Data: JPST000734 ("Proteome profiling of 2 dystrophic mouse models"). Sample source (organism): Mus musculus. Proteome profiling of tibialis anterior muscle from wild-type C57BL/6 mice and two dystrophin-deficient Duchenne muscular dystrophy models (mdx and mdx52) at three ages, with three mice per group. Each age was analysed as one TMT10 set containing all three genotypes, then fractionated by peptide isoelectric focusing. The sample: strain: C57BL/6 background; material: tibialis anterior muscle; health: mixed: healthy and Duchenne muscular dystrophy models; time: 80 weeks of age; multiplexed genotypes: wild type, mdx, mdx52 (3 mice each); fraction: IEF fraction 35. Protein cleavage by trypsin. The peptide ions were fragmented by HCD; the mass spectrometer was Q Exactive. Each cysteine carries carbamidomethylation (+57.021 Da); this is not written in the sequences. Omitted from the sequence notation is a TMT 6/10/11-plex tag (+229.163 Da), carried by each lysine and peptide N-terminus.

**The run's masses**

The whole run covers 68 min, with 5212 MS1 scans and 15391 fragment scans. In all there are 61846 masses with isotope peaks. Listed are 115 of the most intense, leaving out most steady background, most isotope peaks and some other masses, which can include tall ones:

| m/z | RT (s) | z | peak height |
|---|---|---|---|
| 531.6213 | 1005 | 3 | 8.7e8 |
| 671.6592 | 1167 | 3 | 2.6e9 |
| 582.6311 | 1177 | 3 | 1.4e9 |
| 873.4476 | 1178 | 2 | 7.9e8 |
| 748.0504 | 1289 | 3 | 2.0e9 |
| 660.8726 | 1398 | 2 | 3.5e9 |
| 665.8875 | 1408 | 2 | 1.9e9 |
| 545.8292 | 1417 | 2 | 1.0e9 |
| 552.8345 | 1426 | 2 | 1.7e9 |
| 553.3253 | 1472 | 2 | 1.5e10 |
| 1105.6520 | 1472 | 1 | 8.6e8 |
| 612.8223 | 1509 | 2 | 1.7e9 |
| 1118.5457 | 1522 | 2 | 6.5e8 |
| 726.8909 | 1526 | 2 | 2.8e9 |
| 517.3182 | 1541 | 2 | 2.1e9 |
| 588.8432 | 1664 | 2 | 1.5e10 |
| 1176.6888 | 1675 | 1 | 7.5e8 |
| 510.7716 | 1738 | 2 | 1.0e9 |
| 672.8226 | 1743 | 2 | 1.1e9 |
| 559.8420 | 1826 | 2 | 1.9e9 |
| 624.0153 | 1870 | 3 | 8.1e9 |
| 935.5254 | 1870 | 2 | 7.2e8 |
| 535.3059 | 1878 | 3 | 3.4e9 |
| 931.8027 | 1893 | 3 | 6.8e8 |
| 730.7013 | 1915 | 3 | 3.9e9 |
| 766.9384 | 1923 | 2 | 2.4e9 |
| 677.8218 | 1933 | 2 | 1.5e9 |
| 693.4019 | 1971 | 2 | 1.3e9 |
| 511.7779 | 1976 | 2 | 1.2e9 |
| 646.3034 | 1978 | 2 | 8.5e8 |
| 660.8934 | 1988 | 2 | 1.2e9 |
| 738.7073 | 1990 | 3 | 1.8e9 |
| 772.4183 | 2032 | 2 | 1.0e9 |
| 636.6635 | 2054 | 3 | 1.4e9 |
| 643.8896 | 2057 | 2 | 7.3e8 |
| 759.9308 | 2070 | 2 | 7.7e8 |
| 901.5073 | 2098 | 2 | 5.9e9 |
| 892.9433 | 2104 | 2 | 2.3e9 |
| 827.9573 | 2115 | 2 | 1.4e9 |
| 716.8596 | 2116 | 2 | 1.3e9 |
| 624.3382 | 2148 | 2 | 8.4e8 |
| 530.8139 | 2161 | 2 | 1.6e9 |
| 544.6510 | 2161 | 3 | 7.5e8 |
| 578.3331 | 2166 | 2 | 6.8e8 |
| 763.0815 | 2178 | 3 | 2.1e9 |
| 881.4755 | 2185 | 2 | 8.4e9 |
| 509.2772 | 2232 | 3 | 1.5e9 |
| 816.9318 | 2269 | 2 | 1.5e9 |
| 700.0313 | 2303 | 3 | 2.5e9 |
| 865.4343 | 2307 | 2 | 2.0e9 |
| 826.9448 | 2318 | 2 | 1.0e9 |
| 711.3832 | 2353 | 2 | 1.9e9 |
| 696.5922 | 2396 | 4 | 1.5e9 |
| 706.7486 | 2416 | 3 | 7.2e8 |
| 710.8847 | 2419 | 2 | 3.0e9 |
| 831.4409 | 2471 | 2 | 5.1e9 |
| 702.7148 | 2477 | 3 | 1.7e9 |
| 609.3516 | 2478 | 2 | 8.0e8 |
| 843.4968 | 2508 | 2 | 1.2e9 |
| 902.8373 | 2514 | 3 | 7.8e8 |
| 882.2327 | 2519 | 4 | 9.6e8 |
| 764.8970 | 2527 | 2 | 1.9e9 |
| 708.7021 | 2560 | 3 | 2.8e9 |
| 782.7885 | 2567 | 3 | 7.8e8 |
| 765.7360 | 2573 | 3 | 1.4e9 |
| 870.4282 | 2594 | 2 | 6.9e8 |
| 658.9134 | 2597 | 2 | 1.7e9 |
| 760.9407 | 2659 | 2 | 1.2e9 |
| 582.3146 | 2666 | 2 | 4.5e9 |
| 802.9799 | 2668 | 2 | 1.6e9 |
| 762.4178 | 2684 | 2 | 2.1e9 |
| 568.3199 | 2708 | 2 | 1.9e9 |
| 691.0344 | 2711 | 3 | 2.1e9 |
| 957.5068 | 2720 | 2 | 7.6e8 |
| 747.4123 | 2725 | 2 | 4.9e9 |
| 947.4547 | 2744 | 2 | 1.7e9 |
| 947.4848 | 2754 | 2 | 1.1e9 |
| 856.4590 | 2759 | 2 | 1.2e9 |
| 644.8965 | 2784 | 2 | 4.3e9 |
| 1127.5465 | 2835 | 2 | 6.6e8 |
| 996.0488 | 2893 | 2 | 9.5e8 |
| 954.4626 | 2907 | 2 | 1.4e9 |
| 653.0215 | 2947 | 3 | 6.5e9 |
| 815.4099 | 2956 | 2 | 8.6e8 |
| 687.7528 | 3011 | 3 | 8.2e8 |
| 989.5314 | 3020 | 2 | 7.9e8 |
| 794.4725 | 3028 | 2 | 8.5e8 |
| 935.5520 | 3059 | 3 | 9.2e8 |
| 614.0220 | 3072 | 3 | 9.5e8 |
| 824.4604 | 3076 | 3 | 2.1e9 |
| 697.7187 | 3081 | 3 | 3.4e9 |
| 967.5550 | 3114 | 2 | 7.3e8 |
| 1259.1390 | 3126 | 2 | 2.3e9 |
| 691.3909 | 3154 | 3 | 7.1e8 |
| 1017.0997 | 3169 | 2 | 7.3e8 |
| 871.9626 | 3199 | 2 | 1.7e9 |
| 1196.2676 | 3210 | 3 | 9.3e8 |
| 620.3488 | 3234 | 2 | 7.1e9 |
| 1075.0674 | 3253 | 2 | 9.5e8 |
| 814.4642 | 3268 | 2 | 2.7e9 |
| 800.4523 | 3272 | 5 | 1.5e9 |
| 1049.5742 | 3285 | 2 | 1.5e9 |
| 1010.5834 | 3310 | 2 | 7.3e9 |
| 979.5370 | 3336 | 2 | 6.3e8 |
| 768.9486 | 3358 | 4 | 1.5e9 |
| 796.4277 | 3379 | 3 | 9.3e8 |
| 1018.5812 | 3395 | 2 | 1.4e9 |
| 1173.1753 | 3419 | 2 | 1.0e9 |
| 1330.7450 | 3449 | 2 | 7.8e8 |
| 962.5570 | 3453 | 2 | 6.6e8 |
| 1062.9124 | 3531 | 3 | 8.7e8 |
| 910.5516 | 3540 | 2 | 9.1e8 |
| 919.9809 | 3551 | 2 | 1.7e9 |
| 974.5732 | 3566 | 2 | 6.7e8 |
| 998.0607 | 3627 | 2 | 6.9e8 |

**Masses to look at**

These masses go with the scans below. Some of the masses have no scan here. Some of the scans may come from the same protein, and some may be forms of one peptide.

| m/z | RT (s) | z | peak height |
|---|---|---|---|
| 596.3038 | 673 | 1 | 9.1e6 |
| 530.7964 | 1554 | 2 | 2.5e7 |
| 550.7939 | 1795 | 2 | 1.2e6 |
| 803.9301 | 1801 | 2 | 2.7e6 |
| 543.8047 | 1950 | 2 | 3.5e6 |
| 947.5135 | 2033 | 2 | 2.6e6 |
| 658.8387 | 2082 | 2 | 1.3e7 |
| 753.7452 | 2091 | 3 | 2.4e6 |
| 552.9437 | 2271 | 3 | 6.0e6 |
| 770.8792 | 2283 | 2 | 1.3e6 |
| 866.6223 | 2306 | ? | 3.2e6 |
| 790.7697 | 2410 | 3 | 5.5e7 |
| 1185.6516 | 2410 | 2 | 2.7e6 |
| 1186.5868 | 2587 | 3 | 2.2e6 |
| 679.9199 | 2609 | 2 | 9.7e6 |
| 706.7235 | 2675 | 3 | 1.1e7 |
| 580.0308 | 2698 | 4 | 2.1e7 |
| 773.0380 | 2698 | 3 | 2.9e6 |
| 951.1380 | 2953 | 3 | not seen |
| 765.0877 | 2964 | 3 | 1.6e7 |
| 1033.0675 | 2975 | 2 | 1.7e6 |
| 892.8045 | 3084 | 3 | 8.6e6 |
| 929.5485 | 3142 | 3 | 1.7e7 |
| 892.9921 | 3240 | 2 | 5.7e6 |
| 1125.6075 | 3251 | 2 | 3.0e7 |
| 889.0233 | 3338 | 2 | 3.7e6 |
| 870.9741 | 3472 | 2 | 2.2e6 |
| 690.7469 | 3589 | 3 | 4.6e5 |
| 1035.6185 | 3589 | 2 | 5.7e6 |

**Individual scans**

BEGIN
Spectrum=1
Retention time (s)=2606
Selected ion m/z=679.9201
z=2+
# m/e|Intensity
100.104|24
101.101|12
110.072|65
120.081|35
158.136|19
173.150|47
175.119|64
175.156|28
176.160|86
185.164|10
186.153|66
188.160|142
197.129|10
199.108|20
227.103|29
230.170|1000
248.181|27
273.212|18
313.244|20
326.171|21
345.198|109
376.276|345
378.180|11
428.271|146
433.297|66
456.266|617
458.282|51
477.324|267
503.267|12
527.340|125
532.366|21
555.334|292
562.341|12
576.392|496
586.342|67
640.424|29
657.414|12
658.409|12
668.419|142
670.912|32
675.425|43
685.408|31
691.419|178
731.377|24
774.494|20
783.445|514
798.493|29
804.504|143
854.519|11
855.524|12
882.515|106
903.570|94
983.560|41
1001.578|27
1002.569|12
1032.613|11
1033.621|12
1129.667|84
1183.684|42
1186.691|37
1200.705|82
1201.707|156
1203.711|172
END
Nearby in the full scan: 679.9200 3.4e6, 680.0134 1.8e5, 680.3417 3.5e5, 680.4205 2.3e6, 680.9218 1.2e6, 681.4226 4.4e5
Interpretation: PEVLDVTK 99%
Annotation: 230.170 whole tag | 376.276 y1 | 428.271 a2 | 456.266 b2 | 477.324 y2 | 527.340 a3 | 555.334 b3 | 576.392 y3 | 640.424 a4 | 668.419 b4 | 670.912 parent-H2O 2+ | 691.419 y4 | 783.445 b5 | 804.504 y5 | 854.519 a6 | 855.524 a6 isotope | 882.515 b6 | 903.570 y6 | 983.560 b7 | 1032.613 y7 | 1033.621 y7 isotope

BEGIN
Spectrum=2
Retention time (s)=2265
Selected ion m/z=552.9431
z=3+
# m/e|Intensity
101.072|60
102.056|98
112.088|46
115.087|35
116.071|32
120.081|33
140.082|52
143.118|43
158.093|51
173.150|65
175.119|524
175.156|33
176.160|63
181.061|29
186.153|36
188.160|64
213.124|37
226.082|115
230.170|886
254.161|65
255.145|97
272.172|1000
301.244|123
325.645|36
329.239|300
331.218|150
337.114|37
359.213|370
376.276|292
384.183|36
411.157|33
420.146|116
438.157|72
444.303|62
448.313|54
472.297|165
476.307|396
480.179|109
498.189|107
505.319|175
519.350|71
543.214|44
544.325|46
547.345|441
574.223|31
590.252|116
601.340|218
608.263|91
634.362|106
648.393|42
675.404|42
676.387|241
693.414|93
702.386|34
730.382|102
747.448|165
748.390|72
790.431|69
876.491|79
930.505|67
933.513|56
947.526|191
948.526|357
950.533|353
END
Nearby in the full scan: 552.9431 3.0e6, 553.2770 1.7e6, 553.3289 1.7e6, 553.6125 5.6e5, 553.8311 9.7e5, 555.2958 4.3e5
Interpretation: VFAENQAGLSDPR with an aluminium ion in place of three protons (+23.958 Da); the site is not settled 90%
Annotation: 101.072 Q immonium | 102.056 E immonium | 112.088 R-NH3 immonium | 120.081 F immonium | 158.093 y1-NH3 | 175.119 y1 | 230.170 whole tag | 254.161 y2-H2O | 255.145 y2-NH3 | 272.172 y2 | 301.244 a1 | 325.645 y6-H2O 2+ | 329.239 b1 | 411.157 y3 | 448.313 a2 | 476.307 b2 | 480.179 y4-H2O | 498.189 y4 | 519.350 a3 | 547.345 b3 | 648.393 a4 | 676.387 b4 | 790.431 b5

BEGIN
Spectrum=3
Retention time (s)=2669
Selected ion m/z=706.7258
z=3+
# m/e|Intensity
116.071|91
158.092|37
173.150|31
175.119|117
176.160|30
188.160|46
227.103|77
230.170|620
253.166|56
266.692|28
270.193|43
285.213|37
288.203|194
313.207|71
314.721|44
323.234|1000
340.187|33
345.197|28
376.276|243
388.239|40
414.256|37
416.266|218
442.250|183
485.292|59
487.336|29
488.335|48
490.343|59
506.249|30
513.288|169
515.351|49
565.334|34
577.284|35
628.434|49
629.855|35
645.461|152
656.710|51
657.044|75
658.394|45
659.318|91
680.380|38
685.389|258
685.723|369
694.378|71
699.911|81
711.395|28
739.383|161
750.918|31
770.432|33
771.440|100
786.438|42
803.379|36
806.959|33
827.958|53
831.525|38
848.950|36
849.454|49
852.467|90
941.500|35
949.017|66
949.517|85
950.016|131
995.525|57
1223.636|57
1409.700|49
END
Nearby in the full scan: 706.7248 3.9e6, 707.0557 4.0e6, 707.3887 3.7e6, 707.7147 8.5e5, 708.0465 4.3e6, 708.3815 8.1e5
Interpretation: M[Oxidation]EAPEIE[Methyl]LDADLRK 70% or M[Oxidation]EAPEIELD[Methyl]ADLRK 20%
Annotation for the leading candidate: 230.170 whole tag | 266.692 y2 2+ | 314.721 y3-NH3 2+ | 323.234 y3 2+ | 340.187 int(PEI) | 376.276 y1 | 416.266 y5 2+ | 442.250 b2-CH4SO | 506.249 b2 | 513.288 b3-CH4SO | 515.351 y2-NH3 | 577.284 b3 | 628.434 y3-NH3 | 645.461 y3 | 658.394 y9 2+ | 685.389 parent-CH4SO 3+ | 685.723 parent-CH4SO 3+ isotope | 739.383 b5-CH4SO | 771.440 y11 2+ | 803.379 b5 | 806.959 y12 2+ | 831.525 y5 | 852.467 b6-CH4SO | 995.525 b7-CH4SO | 1223.636 b9-CH4SO | 1409.700 b11-CH4SO

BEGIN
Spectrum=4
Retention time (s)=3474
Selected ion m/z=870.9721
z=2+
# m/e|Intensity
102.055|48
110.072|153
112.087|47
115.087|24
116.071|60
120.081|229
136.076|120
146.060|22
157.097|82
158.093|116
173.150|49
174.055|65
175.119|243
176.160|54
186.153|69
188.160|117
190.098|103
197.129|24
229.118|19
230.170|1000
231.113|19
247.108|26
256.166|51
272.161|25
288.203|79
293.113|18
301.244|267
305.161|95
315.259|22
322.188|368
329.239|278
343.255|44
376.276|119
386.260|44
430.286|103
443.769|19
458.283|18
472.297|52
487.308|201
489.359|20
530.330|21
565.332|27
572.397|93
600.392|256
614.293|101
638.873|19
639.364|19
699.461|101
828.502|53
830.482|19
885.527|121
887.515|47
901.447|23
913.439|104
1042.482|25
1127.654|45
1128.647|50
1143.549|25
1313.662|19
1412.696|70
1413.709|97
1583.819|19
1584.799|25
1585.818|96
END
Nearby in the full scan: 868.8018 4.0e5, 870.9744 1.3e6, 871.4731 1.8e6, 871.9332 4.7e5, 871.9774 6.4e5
Interpretation: VTGLVEGLEYQ[Deamidated]FR 98%
Annotation: 102.055 E immonium | 112.087 R-NH3 immonium | 120.081 F immonium | 136.076 Y immonium | 158.093 y1-NH3 | 175.119 y1 | 229.118 int(VE) | 230.170 whole tag | 272.161 int(TGL) | 293.113 int(EY) | 301.244 a1 | 305.161 y2-NH3 | 322.188 y2 | 329.239 b1 | 430.286 b2 | 487.308 b3 | 572.397 a4 | 600.392 b4 | 614.293 y4 | 699.461 b5 | 828.502 b6 | 885.527 b7 | 913.439 y7 | 1042.482 y8 | 1127.654 b9 | 1128.647 b9 isotope | 1412.696 y12 | 1413.709 y12 isotope

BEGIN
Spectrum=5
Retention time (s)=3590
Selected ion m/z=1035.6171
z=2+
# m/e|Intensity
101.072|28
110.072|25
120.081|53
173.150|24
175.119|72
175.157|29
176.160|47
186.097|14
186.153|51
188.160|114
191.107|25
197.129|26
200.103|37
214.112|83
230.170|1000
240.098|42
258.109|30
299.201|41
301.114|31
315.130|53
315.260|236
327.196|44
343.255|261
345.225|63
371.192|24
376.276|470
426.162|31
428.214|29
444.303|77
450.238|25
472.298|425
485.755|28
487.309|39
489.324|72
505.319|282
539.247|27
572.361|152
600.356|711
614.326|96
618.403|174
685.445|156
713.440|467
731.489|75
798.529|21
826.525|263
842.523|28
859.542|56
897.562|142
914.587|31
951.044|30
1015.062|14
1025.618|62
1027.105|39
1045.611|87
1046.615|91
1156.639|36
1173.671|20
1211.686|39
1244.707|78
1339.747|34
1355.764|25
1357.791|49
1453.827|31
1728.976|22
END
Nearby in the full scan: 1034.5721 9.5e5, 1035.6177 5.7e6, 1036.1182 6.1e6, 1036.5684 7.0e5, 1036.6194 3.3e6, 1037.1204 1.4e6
Interpretation: IEQIIAQGEQLIEK 99%
Annotation: 101.072 Q immonium | 200.103 int(AQ) | 230.170 whole tag | 240.098 int(EQ-H2O) | 258.109 int(EQ) | 315.130 int(QGE) | 315.260 a1 | 343.255 b1 | 371.192 int(EQI) | 376.276 y1 | 428.214 int(GEQL) | 444.303 a2 | 472.298 b2 | 487.309 y2-H2O | 505.319 y2 | 572.361 a3 | 600.356 b3 | 618.403 y3 | 685.445 a4 | 713.440 b4 | 731.489 y4 | 798.529 a5 | 826.525 b5 | 842.523 y5-NH3 | 859.542 y5 | 897.562 b6 | 1025.618 b7 | 1027.105 parent-NH3 2+ | 1045.611 y7 | 1046.615 y7 isotope | 1156.639 y8-NH3 | 1173.671 y8 | 1211.686 b9 | 1244.707 y9 | 1339.747 b10 | 1357.791 y10

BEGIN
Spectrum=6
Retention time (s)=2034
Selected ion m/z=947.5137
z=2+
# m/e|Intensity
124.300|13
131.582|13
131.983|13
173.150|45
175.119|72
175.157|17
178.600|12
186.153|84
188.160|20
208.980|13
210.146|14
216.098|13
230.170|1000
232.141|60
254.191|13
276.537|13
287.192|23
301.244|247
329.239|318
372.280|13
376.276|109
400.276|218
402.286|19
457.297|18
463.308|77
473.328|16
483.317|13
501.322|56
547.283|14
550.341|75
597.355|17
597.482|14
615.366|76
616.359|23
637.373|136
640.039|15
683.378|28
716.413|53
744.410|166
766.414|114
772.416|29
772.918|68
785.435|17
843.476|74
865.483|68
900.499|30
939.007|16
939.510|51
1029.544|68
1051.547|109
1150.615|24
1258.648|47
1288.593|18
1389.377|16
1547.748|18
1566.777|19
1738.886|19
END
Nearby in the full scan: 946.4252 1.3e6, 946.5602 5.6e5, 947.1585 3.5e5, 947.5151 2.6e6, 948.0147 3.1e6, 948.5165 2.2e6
Interpretation: VATNEVGEVESSSK 99%
Annotation: 216.098 int(TN) | 230.170 whole tag | 301.244 a1 | 329.239 b1 | 372.280 a2 | 376.276 y1 | 400.276 b2 | 463.308 y2 | 473.328 a3 | 483.317 b3-H2O | 501.322 b3 | 550.341 y3 | 597.355 b4-H2O | 615.366 b4 | 637.373 y4 | 716.413 a5 | 744.410 b5 | 766.414 y5 | 843.476 b6 | 865.483 y6 | 900.499 b7 | 939.007 parent-NH3 2+ | 1029.544 b8 | 1051.547 y8 | 1150.615 y9

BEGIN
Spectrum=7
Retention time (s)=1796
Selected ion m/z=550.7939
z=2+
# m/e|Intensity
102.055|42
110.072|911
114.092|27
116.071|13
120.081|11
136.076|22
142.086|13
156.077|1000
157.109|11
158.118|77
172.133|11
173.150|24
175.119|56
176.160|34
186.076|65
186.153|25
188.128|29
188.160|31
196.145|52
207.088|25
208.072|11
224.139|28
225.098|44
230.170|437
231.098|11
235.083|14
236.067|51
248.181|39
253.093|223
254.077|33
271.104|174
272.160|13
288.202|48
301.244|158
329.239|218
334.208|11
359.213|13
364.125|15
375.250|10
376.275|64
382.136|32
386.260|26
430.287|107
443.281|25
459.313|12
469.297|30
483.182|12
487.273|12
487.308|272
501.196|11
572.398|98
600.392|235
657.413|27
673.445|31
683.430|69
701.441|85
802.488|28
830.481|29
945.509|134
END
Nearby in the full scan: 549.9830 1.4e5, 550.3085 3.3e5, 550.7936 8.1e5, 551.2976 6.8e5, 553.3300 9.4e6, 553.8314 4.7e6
Interpretation: VTGLTEDH 99%
Annotation: 102.055 E immonium | 110.072 H immonium | 156.077 y1 | 230.170 whole tag | 231.098 int(TE) | 253.093 y2-H2O | 271.104 y2 | 272.160 int(TGL) | 301.244 a1 | 329.239 b1 | 382.136 y3-H2O | 430.287 b2 | 459.313 a3 | 469.297 b3-H2O | 483.182 y4-H2O | 487.308 b3 | 501.196 y4 | 572.398 a4 | 600.392 b4 | 673.445 a5 | 683.430 b5-H2O | 701.441 b5 | 802.488 a6 | 830.481 b6 | 945.509 b7

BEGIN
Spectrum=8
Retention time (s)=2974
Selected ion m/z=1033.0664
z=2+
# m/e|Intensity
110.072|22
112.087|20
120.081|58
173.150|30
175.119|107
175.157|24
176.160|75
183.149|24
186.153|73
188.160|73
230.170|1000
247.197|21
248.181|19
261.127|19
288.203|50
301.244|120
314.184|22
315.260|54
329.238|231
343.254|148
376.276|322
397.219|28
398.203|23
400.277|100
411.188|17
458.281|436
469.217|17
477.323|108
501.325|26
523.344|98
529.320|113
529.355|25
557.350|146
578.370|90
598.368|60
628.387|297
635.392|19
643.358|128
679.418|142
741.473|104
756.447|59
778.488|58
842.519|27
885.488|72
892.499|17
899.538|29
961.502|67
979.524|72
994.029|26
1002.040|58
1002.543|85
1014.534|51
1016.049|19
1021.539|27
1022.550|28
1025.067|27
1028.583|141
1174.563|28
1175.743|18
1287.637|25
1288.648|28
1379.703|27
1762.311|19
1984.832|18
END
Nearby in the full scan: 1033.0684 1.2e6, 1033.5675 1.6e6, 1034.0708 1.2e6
Interpretation: VAENLEECIVTTTK 99%
Annotation: 230.170 whole tag | 301.244 a1 | 329.238 b1 | 376.276 y1 | 400.277 b2 | 477.323 y2 | 501.325 a3 | 529.320 b3 | 578.370 y3 | 643.358 b4 | 679.418 y4 | 756.447 b5 | 778.488 y5 | 885.488 b6 | 1014.534 b7 | 1174.563 b8 | 1287.637 b9 | 1288.648 b9 isotope

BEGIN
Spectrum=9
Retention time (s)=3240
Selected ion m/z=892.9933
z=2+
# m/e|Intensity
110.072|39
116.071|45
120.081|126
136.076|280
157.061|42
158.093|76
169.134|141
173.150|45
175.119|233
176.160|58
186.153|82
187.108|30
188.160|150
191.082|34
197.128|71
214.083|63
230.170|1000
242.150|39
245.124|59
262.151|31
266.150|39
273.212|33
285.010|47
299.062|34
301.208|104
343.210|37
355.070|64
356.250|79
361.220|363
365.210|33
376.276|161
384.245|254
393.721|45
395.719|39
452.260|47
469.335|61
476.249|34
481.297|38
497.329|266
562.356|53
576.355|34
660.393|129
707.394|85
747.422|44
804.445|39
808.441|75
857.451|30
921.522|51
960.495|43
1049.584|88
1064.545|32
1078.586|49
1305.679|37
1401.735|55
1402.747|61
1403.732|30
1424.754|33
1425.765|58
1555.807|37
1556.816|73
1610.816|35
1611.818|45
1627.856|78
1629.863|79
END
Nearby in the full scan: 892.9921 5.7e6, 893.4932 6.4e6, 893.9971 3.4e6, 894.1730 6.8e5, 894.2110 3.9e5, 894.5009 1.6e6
Interpretation: PGPPETLQIFDVSR 99%
Annotation: 120.081 F immonium | 158.093 y1-NH3 | 175.119 y1 | 230.170 whole tag | 245.124 y2-NH3 | 262.151 y2 | 343.210 y3-H2O | 356.250 a2 | 361.220 y3 | 384.245 b2 | 476.249 y4 | 481.297 b3 | 707.394 b5 | 808.441 b6 | 921.522 b7 | 1049.584 b8 | 1078.586 y9 | 1401.735 y12 | 1402.747 y12 isotope | 1424.754 b11

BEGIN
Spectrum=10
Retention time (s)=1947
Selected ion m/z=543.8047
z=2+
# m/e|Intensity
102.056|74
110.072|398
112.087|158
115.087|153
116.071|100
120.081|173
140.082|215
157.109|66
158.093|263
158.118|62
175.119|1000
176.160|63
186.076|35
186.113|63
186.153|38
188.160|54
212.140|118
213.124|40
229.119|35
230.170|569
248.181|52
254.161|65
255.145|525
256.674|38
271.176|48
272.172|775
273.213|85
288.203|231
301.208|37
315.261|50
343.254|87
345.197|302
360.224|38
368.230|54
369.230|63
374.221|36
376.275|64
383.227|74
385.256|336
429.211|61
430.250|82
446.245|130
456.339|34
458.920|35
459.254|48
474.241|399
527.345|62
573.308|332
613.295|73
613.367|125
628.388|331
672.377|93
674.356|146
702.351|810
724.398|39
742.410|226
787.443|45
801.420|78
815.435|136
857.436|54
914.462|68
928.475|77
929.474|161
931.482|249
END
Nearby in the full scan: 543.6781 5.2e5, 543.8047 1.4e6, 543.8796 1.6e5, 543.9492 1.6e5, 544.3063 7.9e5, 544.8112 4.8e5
Interpretation: DEVELPR 99%
Annotation: 102.056 E immonium | 112.087 R-NH3 immonium | 157.109 y1-H2O | 158.093 y1-NH3 | 175.119 y1 | 229.119 int(EV) | 230.170 whole tag | 254.161 y2-H2O | 255.145 y2-NH3 | 272.172 y2 | 345.197 b1 | 368.230 y3-NH3 | 385.256 y3 | 446.245 a2 | 474.241 b2 | 573.308 b3 | 613.367 y5 | 674.356 a4 | 702.351 b4 | 724.398 y6-H2O | 742.410 y6 | 787.443 a5 | 815.435 b5

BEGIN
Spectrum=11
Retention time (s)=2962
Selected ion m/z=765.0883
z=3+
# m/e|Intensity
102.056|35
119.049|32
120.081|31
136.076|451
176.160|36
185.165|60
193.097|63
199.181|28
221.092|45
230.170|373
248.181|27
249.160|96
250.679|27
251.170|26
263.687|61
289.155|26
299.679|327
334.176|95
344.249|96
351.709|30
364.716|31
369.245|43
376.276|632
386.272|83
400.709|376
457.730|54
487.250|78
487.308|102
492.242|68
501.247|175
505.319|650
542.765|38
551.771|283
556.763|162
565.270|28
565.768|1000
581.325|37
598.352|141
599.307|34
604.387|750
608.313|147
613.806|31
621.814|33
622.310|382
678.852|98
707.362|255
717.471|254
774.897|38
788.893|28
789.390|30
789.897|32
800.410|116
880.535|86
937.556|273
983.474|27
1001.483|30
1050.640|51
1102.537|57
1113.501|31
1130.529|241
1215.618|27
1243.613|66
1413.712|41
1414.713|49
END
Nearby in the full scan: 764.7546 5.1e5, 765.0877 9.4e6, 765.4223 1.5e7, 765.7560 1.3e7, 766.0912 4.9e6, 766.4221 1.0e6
Interpretation: RPDSDGGSEIIGYIVEK 99%
Annotation: 102.056 E immonium | 136.076 Y immonium | 193.097 int(GY-CO) | 221.092 int(GY) | 230.170 whole tag | 299.679 b3 2+ | 334.176 int(IGY) | 376.276 y1 | 386.272 b1 | 400.709 b5 2+ | 457.730 b7 2+ | 487.308 y2-H2O | 492.242 b8-H2O 2+ | 501.247 b8 2+ | 505.319 y2 | 556.763 b9-H2O 2+ | 565.768 b9 2+ | 581.325 b3-NH3 | 598.352 b3 | 604.387 y3 | 622.310 b10 2+ | 678.852 b11 2+ | 707.362 b12 2+ | 717.471 y4 | 788.893 b13 2+ | 789.390 b13 2+ isotope | 789.897 b13 2+ 2nd isotope | 800.410 b5 | 880.535 y5 | 937.556 y6 | 983.474 b8-H2O | 1001.483 b8 | 1050.640 y7 | 1102.537 a9 | 1113.501 b9-NH3 | 1130.529 b9 | 1215.618 a10 | 1243.613 b10 | 1413.712 b12 | 1414.713 b12 isotope

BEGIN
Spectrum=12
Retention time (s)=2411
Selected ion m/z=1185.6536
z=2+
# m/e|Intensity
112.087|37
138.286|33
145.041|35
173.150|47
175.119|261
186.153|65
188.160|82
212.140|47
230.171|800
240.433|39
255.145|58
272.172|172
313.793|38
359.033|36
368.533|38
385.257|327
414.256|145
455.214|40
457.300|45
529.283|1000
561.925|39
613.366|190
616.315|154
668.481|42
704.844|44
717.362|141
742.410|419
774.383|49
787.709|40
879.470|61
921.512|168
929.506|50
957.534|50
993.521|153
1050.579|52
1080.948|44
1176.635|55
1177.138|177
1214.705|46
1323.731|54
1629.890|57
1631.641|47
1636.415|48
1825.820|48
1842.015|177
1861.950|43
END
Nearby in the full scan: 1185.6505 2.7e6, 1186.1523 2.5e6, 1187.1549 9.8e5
Relative to scan 10, the neutral mass is about 1283.70 Da heavier. Recurring here: scan 10's y1, y2, y3, y5 and y6.
Interpretation: PSDSTGPITAKDEVELPR 99%
Annotation: 112.087 R-NH3 immonium | 175.119 y1 | 230.171 whole tag | 255.145 y2-NH3 | 272.172 y2 | 385.257 y3 | 414.256 b2 | 529.283 b3 | 613.366 y5 | 616.315 b4 | 717.362 b5 | 742.410 y6 | 774.383 b6 | 879.470 b13 2+ | 921.512 y15 2+ | 993.521 b15 2+ | 1176.635 parent-H2O 2+ | 1177.138 parent-NH3 2+ | 1214.705 y8 | 1842.015 y15

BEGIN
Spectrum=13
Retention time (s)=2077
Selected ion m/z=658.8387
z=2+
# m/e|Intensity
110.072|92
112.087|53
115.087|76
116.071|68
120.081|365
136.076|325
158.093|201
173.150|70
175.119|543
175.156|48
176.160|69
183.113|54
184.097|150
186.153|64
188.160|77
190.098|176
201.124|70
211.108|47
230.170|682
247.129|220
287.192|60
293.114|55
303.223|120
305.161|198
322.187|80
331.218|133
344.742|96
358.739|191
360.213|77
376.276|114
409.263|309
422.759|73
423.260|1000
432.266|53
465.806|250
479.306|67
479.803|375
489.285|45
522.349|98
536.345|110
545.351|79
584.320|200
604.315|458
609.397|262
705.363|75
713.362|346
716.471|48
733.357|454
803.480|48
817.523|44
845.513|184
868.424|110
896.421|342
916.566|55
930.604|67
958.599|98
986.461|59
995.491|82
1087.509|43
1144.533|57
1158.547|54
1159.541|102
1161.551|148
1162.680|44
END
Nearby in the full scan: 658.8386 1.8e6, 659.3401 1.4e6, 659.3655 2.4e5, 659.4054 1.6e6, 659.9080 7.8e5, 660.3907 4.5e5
Interpretation: TTGDEYVFR 99%
Annotation: 112.087 R-NH3 immonium | 120.081 F immonium | 136.076 Y immonium | 158.093 y1-NH3 | 175.119 y1 | 230.170 whole tag | 303.223 a1 | 305.161 y2-NH3 | 322.187 y2 | 331.218 b1 | 432.266 b2 | 489.285 b3 | 584.320 y4 | 604.315 b4 | 705.363 a5 | 713.362 y5 | 733.357 b5 | 868.424 a6 | 896.421 b6 | 986.461 y8 | 995.491 b7

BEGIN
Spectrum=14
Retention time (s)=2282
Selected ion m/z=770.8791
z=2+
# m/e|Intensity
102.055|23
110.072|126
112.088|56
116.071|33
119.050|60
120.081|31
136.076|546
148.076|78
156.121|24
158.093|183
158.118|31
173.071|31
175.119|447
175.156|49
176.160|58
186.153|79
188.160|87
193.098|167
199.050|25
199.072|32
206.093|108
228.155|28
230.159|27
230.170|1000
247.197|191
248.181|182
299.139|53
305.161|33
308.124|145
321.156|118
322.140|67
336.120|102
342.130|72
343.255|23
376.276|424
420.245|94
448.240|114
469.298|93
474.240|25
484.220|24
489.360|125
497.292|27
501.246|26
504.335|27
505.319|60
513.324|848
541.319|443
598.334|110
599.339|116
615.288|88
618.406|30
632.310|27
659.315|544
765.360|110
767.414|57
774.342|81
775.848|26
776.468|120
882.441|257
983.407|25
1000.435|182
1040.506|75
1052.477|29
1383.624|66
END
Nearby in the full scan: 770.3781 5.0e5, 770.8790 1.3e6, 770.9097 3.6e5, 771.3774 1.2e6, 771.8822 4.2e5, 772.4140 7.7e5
Interpretation: D[Dehydrated]TLPEDTGYYR 75% or DT[Dehydrated]LPEDTGYYR 10%
Annotation for the leading candidate: 102.055 E immonium | 112.088 R-NH3 immonium | 136.076 Y immonium | 158.093 y1-NH3 | 175.119 y1 | 230.170 whole tag | 321.156 y2-NH3 | 322.140 int(TGY) | 342.130 int(PED) | 484.220 y3-NH3 | 501.246 y3 | 513.324 a3 | 541.319 b3 | 659.315 y5 | 767.414 b5 | 774.342 y6 | 882.441 b6 | 983.407 y8-NH3 | 1000.435 y8 | 1040.506 b8

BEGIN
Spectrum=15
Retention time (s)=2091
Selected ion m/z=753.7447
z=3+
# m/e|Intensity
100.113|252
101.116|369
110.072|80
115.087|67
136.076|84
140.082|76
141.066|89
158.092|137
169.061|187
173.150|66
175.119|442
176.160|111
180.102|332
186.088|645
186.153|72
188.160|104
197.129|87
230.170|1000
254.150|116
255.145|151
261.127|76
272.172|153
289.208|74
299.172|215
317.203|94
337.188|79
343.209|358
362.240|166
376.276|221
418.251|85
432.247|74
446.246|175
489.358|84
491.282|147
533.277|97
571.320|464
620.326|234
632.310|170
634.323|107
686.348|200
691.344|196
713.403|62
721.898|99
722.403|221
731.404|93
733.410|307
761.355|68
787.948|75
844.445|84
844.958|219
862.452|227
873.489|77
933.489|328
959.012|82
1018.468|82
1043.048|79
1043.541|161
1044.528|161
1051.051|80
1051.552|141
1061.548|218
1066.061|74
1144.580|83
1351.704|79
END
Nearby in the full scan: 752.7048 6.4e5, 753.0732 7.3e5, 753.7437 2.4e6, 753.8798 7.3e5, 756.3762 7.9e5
Interpretation: SESTGPITVKDDVEAPR 99%
Annotation: 158.092 y1-NH3 | 175.119 y1 | 230.170 whole tag | 255.145 y2-NH3 | 272.172 y2 | 289.208 a1 | 317.203 b1 | 343.209 y3 | 418.251 a2 | 446.246 b2 | 533.277 b3 | 571.320 y5 | 634.323 b4 | 686.348 y6 | 691.344 b5 | 844.958 b12 2+ | 959.012 b14 2+ | 1043.048 b16 2+ | 1043.541 b16 2+ isotope

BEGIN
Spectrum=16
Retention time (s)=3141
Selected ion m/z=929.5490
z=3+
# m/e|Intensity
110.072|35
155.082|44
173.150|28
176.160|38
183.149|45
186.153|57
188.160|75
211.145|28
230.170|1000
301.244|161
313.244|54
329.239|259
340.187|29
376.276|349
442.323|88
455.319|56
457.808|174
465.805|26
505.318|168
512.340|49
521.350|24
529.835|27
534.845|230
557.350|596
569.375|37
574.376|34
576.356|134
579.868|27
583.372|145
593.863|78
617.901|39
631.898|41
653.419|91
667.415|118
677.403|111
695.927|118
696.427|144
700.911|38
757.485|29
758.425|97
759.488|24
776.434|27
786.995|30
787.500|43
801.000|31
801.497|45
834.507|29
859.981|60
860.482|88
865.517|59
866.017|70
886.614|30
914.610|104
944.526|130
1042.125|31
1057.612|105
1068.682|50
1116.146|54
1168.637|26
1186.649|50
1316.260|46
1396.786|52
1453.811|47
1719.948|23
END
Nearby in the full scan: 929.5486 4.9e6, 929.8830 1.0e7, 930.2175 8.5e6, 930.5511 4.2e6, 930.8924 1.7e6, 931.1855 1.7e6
Interpretation: VLDKPGPPAGPLEIN[Ammonia-loss]GLTAEK 70%
Annotation: 155.082 int(PG) | 183.149 int(PL-CO) | 211.145 int(PL) | 230.170 whole tag | 301.244 a1 | 329.239 b1 | 340.187 int(PLE) | 376.276 y1 | 442.323 b2 | 455.319 int(KP) | 457.808 b4 2+ | 505.318 y2 | 512.340 int(KPG) | 534.845 b6 2+ | 557.350 b3 | 576.356 y3 | 583.372 b7 2+ | 631.898 b8 2+ | 667.415 b9 2+ | 677.403 y4 | 695.927 b10 2+ | 696.427 b10 2+ isotope | 801.000 b12 2+ | 801.497 b12 2+ isotope | 859.981 y15 2+ | 860.482 y15 2+ isotope | 865.517 b13 2+ | 866.017 b13 2+ isotope | 886.614 a4 | 914.610 b4 | 944.526 y7 | 1057.612 y8 | 1068.682 b6 | 1168.637 y9-H2O | 1186.649 y9 | 1396.786 y11 | 1453.811 y12

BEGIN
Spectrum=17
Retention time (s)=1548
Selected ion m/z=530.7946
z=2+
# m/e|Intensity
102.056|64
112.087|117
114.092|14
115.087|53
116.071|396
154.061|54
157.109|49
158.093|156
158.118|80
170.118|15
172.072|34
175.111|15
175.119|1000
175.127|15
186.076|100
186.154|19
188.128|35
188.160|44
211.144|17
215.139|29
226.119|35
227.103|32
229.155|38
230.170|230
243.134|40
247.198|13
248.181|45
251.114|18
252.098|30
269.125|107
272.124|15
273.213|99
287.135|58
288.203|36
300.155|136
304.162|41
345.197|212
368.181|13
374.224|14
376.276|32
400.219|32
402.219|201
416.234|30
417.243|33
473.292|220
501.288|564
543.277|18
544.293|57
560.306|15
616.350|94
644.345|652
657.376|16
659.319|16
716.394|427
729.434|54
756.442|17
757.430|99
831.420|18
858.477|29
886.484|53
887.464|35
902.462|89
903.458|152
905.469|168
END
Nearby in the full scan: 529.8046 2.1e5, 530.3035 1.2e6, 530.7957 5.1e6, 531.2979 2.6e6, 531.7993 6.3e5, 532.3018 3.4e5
Interpretation: DGVE[Methyl]IER 90%
Annotation: 102.056 E immonium | 112.087 R-NH3 immonium | 157.109 y1-H2O | 158.093 y1-NH3 | 175.119 y1 | 215.139 int(VE[Methyl]-CO) | 230.170 whole tag | 243.134 int(VE[Methyl]) | 287.135 y2-NH3 | 300.155 int(GVE[Methyl]) | 304.162 y2 | 345.197 b1 | 374.224 a2 | 400.219 y3-NH3 | 402.219 b2 | 417.243 y3 | 473.292 a3 | 501.288 b3 | 543.277 y4-NH3 | 560.306 y4 | 616.350 a4 | 644.345 b4 | 716.394 y6 | 729.434 a5 | 757.430 b5

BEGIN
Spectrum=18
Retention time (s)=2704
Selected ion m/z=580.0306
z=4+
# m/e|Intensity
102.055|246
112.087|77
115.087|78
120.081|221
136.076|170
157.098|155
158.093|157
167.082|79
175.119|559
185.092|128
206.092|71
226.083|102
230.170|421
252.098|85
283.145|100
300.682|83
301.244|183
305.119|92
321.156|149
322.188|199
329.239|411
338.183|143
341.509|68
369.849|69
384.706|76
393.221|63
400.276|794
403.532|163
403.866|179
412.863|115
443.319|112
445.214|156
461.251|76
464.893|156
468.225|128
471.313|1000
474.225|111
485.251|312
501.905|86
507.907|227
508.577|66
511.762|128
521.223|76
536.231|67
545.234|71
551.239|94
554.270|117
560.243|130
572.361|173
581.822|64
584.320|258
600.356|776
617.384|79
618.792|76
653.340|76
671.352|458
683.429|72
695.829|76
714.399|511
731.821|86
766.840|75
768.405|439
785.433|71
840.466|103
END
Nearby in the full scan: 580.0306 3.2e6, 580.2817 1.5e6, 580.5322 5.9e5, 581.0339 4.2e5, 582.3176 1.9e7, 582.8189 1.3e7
Interpretation: VAAENAAGVGEPSEPSVFYR and a calcium ion in place of two protons (+37.947 Da), position not fixed by the fragments 90%
Annotation: 102.055 E immonium | 112.087 R-NH3 immonium | 120.081 F immonium | 136.076 Y immonium | 157.098 int(GV) | 158.093 y1-NH3 | 167.082 int(PS-H2O) | 175.119 y1 | 185.092 int(PS) | 230.170 whole tag | 301.244 a1 | 321.156 y2-NH3 | 329.239 b1 | 338.183 y2 | 384.706 y6 2+ | 400.276 b2 | 443.319 a3 | 468.225 y3-NH3 | 471.313 b3 | 485.251 y3 | 572.361 a4 | 584.320 y4 | 600.356 b4 | 653.340 y5-H2O | 671.352 y5 | 714.399 b5 | 766.840 y14 2+ | 768.405 y6 | 785.433 b6

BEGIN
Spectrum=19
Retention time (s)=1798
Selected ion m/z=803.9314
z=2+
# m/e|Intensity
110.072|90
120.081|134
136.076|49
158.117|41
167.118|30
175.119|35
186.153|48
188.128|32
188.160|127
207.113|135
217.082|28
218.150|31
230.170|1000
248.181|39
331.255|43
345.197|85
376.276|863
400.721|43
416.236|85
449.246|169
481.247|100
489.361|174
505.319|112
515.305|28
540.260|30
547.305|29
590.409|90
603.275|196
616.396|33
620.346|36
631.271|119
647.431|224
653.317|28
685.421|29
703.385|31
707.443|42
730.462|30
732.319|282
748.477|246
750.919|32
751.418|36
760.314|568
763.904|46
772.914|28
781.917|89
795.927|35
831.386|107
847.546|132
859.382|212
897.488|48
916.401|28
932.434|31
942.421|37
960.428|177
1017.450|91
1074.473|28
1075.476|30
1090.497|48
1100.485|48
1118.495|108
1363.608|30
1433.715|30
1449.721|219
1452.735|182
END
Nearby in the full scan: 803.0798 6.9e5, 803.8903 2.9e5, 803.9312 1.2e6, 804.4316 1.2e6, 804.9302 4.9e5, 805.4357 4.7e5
Interpretation: GD[Dehydrated]SCEVTGTIK 70% or GDS[Dehydrated]CEVTGTIK 15%
Annotation for the leading candidate: 230.170 whole tag | 376.276 y1 | 489.361 y2 | 590.409 y3 | 603.275 a4 | 631.271 b4 | 647.431 y4 | 730.462 y5-H2O | 732.319 a5 | 748.477 y5 | 760.314 b5 | 831.386 a6 | 847.546 y6 | 859.382 b6 | 932.434 a7 | 942.421 b7-H2O | 960.428 b7 | 1017.450 b8 | 1090.497 a9 | 1100.485 b9-H2O | 1118.495 b9

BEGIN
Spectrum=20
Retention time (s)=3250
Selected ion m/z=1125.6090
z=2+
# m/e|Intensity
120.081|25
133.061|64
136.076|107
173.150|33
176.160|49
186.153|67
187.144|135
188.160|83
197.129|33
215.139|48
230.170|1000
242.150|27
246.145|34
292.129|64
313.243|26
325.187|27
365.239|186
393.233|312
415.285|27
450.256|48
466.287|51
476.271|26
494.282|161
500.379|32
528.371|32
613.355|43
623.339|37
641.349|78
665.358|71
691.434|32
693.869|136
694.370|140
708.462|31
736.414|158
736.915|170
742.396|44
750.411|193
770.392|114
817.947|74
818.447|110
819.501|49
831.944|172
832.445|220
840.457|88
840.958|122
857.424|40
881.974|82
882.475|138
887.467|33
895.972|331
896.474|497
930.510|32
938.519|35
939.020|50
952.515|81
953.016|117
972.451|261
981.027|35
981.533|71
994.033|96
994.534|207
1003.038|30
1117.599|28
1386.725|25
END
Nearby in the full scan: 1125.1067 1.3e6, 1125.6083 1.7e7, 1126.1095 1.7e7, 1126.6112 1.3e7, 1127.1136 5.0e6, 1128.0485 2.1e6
Interpretation: YTFESDKGLYQLTIN 99%
Annotation: 120.081 F immonium | 133.061 y1 | 136.076 Y immonium | 187.144 int(LT-CO) | 197.129 int(LT-H2O) | 215.139 int(LT) | 230.170 whole tag | 242.150 int(QL) | 246.145 y2 | 292.129 int(YQ) | 365.239 a1 | 393.233 b1 | 415.285 int(KG) | 466.287 a2 | 476.271 b2-H2O | 494.282 b2 | 528.371 int(KGL) | 613.355 a3 | 623.339 b3-H2O | 641.349 b3 | 665.358 b7 2+ | 691.434 int(KGLY) | 693.869 b8 2+ | 694.370 b8 2+ isotope | 742.396 a4 | 750.411 b9 2+ | 770.392 b4 | 831.944 b10 2+ | 832.445 b10 2+ isotope | 857.424 b5 | 887.467 b11-NH3 2+ | 895.972 b11 2+ | 896.474 b11 2+ isotope | 952.515 b12 2+ | 953.016 b12 2+ isotope | 972.451 b6 | 994.033 b13-H2O 2+ | 994.534 b13-NH3 2+ | 1003.038 b13 2+ | 1386.725 b8

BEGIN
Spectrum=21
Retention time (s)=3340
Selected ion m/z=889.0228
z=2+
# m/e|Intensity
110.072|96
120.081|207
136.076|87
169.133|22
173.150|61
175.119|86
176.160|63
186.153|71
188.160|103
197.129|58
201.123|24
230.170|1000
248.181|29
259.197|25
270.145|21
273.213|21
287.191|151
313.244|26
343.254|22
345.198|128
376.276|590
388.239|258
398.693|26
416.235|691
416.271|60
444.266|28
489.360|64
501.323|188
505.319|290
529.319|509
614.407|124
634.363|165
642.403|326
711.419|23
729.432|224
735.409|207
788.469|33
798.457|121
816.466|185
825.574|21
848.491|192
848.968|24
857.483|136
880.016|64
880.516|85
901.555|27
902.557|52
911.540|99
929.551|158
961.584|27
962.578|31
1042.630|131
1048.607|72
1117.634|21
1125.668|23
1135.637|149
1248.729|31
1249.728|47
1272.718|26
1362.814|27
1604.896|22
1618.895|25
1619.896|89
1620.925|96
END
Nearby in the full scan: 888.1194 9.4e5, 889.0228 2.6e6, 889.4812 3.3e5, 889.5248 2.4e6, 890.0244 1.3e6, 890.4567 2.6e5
Interpretation: GELLSSLLTEEK 99%
Annotation: 201.123 int(LS) | 230.170 whole tag | 259.197 a1 | 287.191 b1 | 376.276 y1 | 388.239 a2 | 416.235 b2 | 501.323 a3 | 505.319 y2 | 529.319 b3 | 614.407 a4 | 634.363 y3 | 642.403 b4 | 711.419 b5-H2O | 729.432 b5 | 735.409 y4 | 788.469 a6 | 798.457 b6-H2O | 816.466 b6 | 848.491 y5 | 880.016 parent-H2O 2+ | 880.516 parent-NH3 2+ | 901.555 a7 | 911.540 b7-H2O | 929.551 b7 | 961.584 y6 | 1042.630 b8 | 1048.607 y7 | 1117.634 y8-H2O | 1125.668 b9-H2O | 1135.637 y8 | 1248.729 y9 | 1249.728 y9 isotope | 1272.718 b10

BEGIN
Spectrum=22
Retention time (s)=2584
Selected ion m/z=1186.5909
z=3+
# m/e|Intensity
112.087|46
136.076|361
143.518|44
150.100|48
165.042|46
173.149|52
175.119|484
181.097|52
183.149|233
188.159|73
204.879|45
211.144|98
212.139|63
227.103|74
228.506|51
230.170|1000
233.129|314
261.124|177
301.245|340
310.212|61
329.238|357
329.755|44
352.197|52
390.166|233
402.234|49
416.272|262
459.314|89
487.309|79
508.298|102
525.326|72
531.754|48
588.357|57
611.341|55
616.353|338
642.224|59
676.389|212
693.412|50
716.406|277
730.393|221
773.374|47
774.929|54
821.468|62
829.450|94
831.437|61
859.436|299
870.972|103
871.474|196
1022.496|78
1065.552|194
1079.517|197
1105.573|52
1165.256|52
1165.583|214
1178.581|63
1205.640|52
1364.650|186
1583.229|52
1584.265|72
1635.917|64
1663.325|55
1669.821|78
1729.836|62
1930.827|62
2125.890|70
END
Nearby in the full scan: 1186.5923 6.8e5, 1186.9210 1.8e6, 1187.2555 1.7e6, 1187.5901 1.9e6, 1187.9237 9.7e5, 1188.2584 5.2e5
Interpretation: VSAENEYGVGEPYEM[Oxidation]PEPIVATEQPAPPRR 99%
Annotation: 112.087 R-NH3 immonium | 136.076 Y immonium | 175.119 y1 | 183.149 int(PI-CO) | 211.144 int(PI) | 227.103 int(EP) | 230.170 whole tag | 233.129 int(PY-CO) | 261.124 int(PY) | 301.245 a1 | 310.212 int(PIV) | 329.238 b1 | 390.166 int(EPY) | 416.272 b2 | 459.314 a3 | 487.309 b3 | 508.298 y4-NH3 | 525.326 y4 | 588.357 a4 | 611.341 y11 2+ | 616.353 b4 | 676.389 y6-NH3 | 693.412 y6 | 716.406 y13 2+ | 730.393 b5 | 821.468 y7 | 829.450 y15 2+ | 831.437 a6 | 859.436 b6 | 1022.496 b7 | 1079.517 b8 | 1105.573 y10-NH3 | 1165.256 parent-CH4SO 3+ | 1178.581 b9 | 1364.650 b11

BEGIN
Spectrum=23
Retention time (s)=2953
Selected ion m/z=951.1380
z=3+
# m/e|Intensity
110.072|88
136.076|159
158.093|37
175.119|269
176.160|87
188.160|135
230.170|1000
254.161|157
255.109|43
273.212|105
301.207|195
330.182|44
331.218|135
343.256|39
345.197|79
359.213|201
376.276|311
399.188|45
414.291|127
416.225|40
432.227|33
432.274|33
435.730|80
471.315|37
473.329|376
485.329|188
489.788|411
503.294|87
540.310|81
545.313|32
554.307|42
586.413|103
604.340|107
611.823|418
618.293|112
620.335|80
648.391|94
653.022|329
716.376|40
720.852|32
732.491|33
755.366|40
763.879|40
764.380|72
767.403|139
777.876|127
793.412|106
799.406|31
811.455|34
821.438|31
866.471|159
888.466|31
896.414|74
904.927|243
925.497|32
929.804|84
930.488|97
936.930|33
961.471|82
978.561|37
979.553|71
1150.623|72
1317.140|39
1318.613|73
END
Interpretation: EFKDEDW[Dioxidation]NM[Oxidation]GNIVYTLTNR 90%
Annotation: 136.076 Y immonium | 158.093 y1-NH3 | 175.119 y1 | 230.170 whole tag | 331.218 a1 | 359.213 b1 | 432.274 b3 2+ | 489.788 b4 2+ | 503.294 y4 | 554.307 b5 2+ | 604.340 y5 | 611.823 b6 2+ | 720.852 b7 2+ | 767.403 y6 | 777.876 b8 2+ | 866.471 y7 | 929.804 parent-CH4SO 3+ | 936.930 b11 2+ | 978.561 b4 | 979.553 y8 | 1150.623 y10

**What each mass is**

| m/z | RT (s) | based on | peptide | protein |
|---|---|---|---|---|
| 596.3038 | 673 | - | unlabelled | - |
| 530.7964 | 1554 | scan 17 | DGVE[Methyl]IER | Ttn |
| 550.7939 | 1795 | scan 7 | VTGLTEDH | Ttn |
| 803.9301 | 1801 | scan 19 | GD[Dehydrated]SCEVTGTIK (site uncertain) | Ttn |
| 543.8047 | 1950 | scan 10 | DEVELPR | Ttn |
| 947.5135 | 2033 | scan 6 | VATNEVGEVESSSK | Ttn |
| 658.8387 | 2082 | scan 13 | TTGDEYVFR | Ttn |
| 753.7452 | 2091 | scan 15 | SESTGPITVKDDVEAPR | Ttn |
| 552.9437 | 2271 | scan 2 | VFAENQAGLSDPR plus an aluminium ion in place of three protons (+23.958 Da), site not determined | Ttn |
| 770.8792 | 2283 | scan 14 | D[Dehydrated]TLPEDTGYYR (site uncertain) | Ttn |
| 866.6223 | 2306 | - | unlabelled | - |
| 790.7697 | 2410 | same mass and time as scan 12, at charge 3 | PSDSTGPITAKDEVELPR | Ttn |
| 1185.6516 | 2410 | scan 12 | PSDSTGPITAKDEVELPR | Ttn |
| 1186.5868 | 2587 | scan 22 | VSAENEYGVGEPYEM[Oxidation]PEPIVATEQPAPPRR | Ttn |
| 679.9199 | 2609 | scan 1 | PEVLDVTK | Ttn |
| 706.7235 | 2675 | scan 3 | M[Oxidation]EAPEIE[Methyl]LDADLRK (site uncertain) | Ttn |
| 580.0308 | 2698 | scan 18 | VAAENAAGVGEPSEPSVFYR + a calcium ion in place of two protons (+37.947 Da) (site open) | Ttn |
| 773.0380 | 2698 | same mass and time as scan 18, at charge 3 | VAAENAAGVGEPSEPSVFYR with a calcium ion in place of two protons (+37.947 Da) (unlocalised) | Ttn |
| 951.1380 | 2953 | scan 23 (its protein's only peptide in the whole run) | EFKDEDW[Dioxidation]NM[Oxidation]GNIVYTLTNR | Gbe1 (rests on one peptide) |
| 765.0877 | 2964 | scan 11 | RPDSDGGSEIIGYIVEK | Ttn |
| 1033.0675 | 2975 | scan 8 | VAENLEECIVTTTK | Ttn |
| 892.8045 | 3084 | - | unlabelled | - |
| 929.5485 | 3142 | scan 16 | VLDKPGPPAGPLEIN[Ammonia-loss]GLTAEK (uncertain) | Ttn, if the peptide is right |
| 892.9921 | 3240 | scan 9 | PGPPETLQIFDVSR | Ttn |
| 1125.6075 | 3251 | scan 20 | YTFESDKGLYQLTIN | Ttn |
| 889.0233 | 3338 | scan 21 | GELLSSLLTEEK | Syne1 |
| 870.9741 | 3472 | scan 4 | VTGLVEGLEYQ[Deamidated]FR | Ttn |
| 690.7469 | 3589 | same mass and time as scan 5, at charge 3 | IEQIIAQGEQLIEK | Syne1 |
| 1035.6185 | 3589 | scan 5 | IEQIIAQGEQLIEK | Syne1 |

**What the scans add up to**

- Scans 1, 2, 3, 4, 6, 7, 8, 9, 10, 11, 12, 13, 14, 15, 17, 18, 19, 20 and 22: 19 peptides of Titin (Ttn, A2ASS6). These scans cover residues 25396-25413, 25630-25646, 25669-25676, 26765-26784, 26891-26904, 27561-27577, 27937-27945, 28236-28248, 28805-28818, 29784-29790, 30126-30136, 30311-30340, 30691-30703, 31721-31734, 32125-32132, 32395-32408, 33527-33541 and 33645-33655 of its 35213 residues. Scan 16 may belong here too.
- Scans 5 and 21: 2 peptides of Nesprin-1 (Syne1, Q6ZWR6). These scans cover residues 3126-3137 and 8166-8179 of its 8799 residues.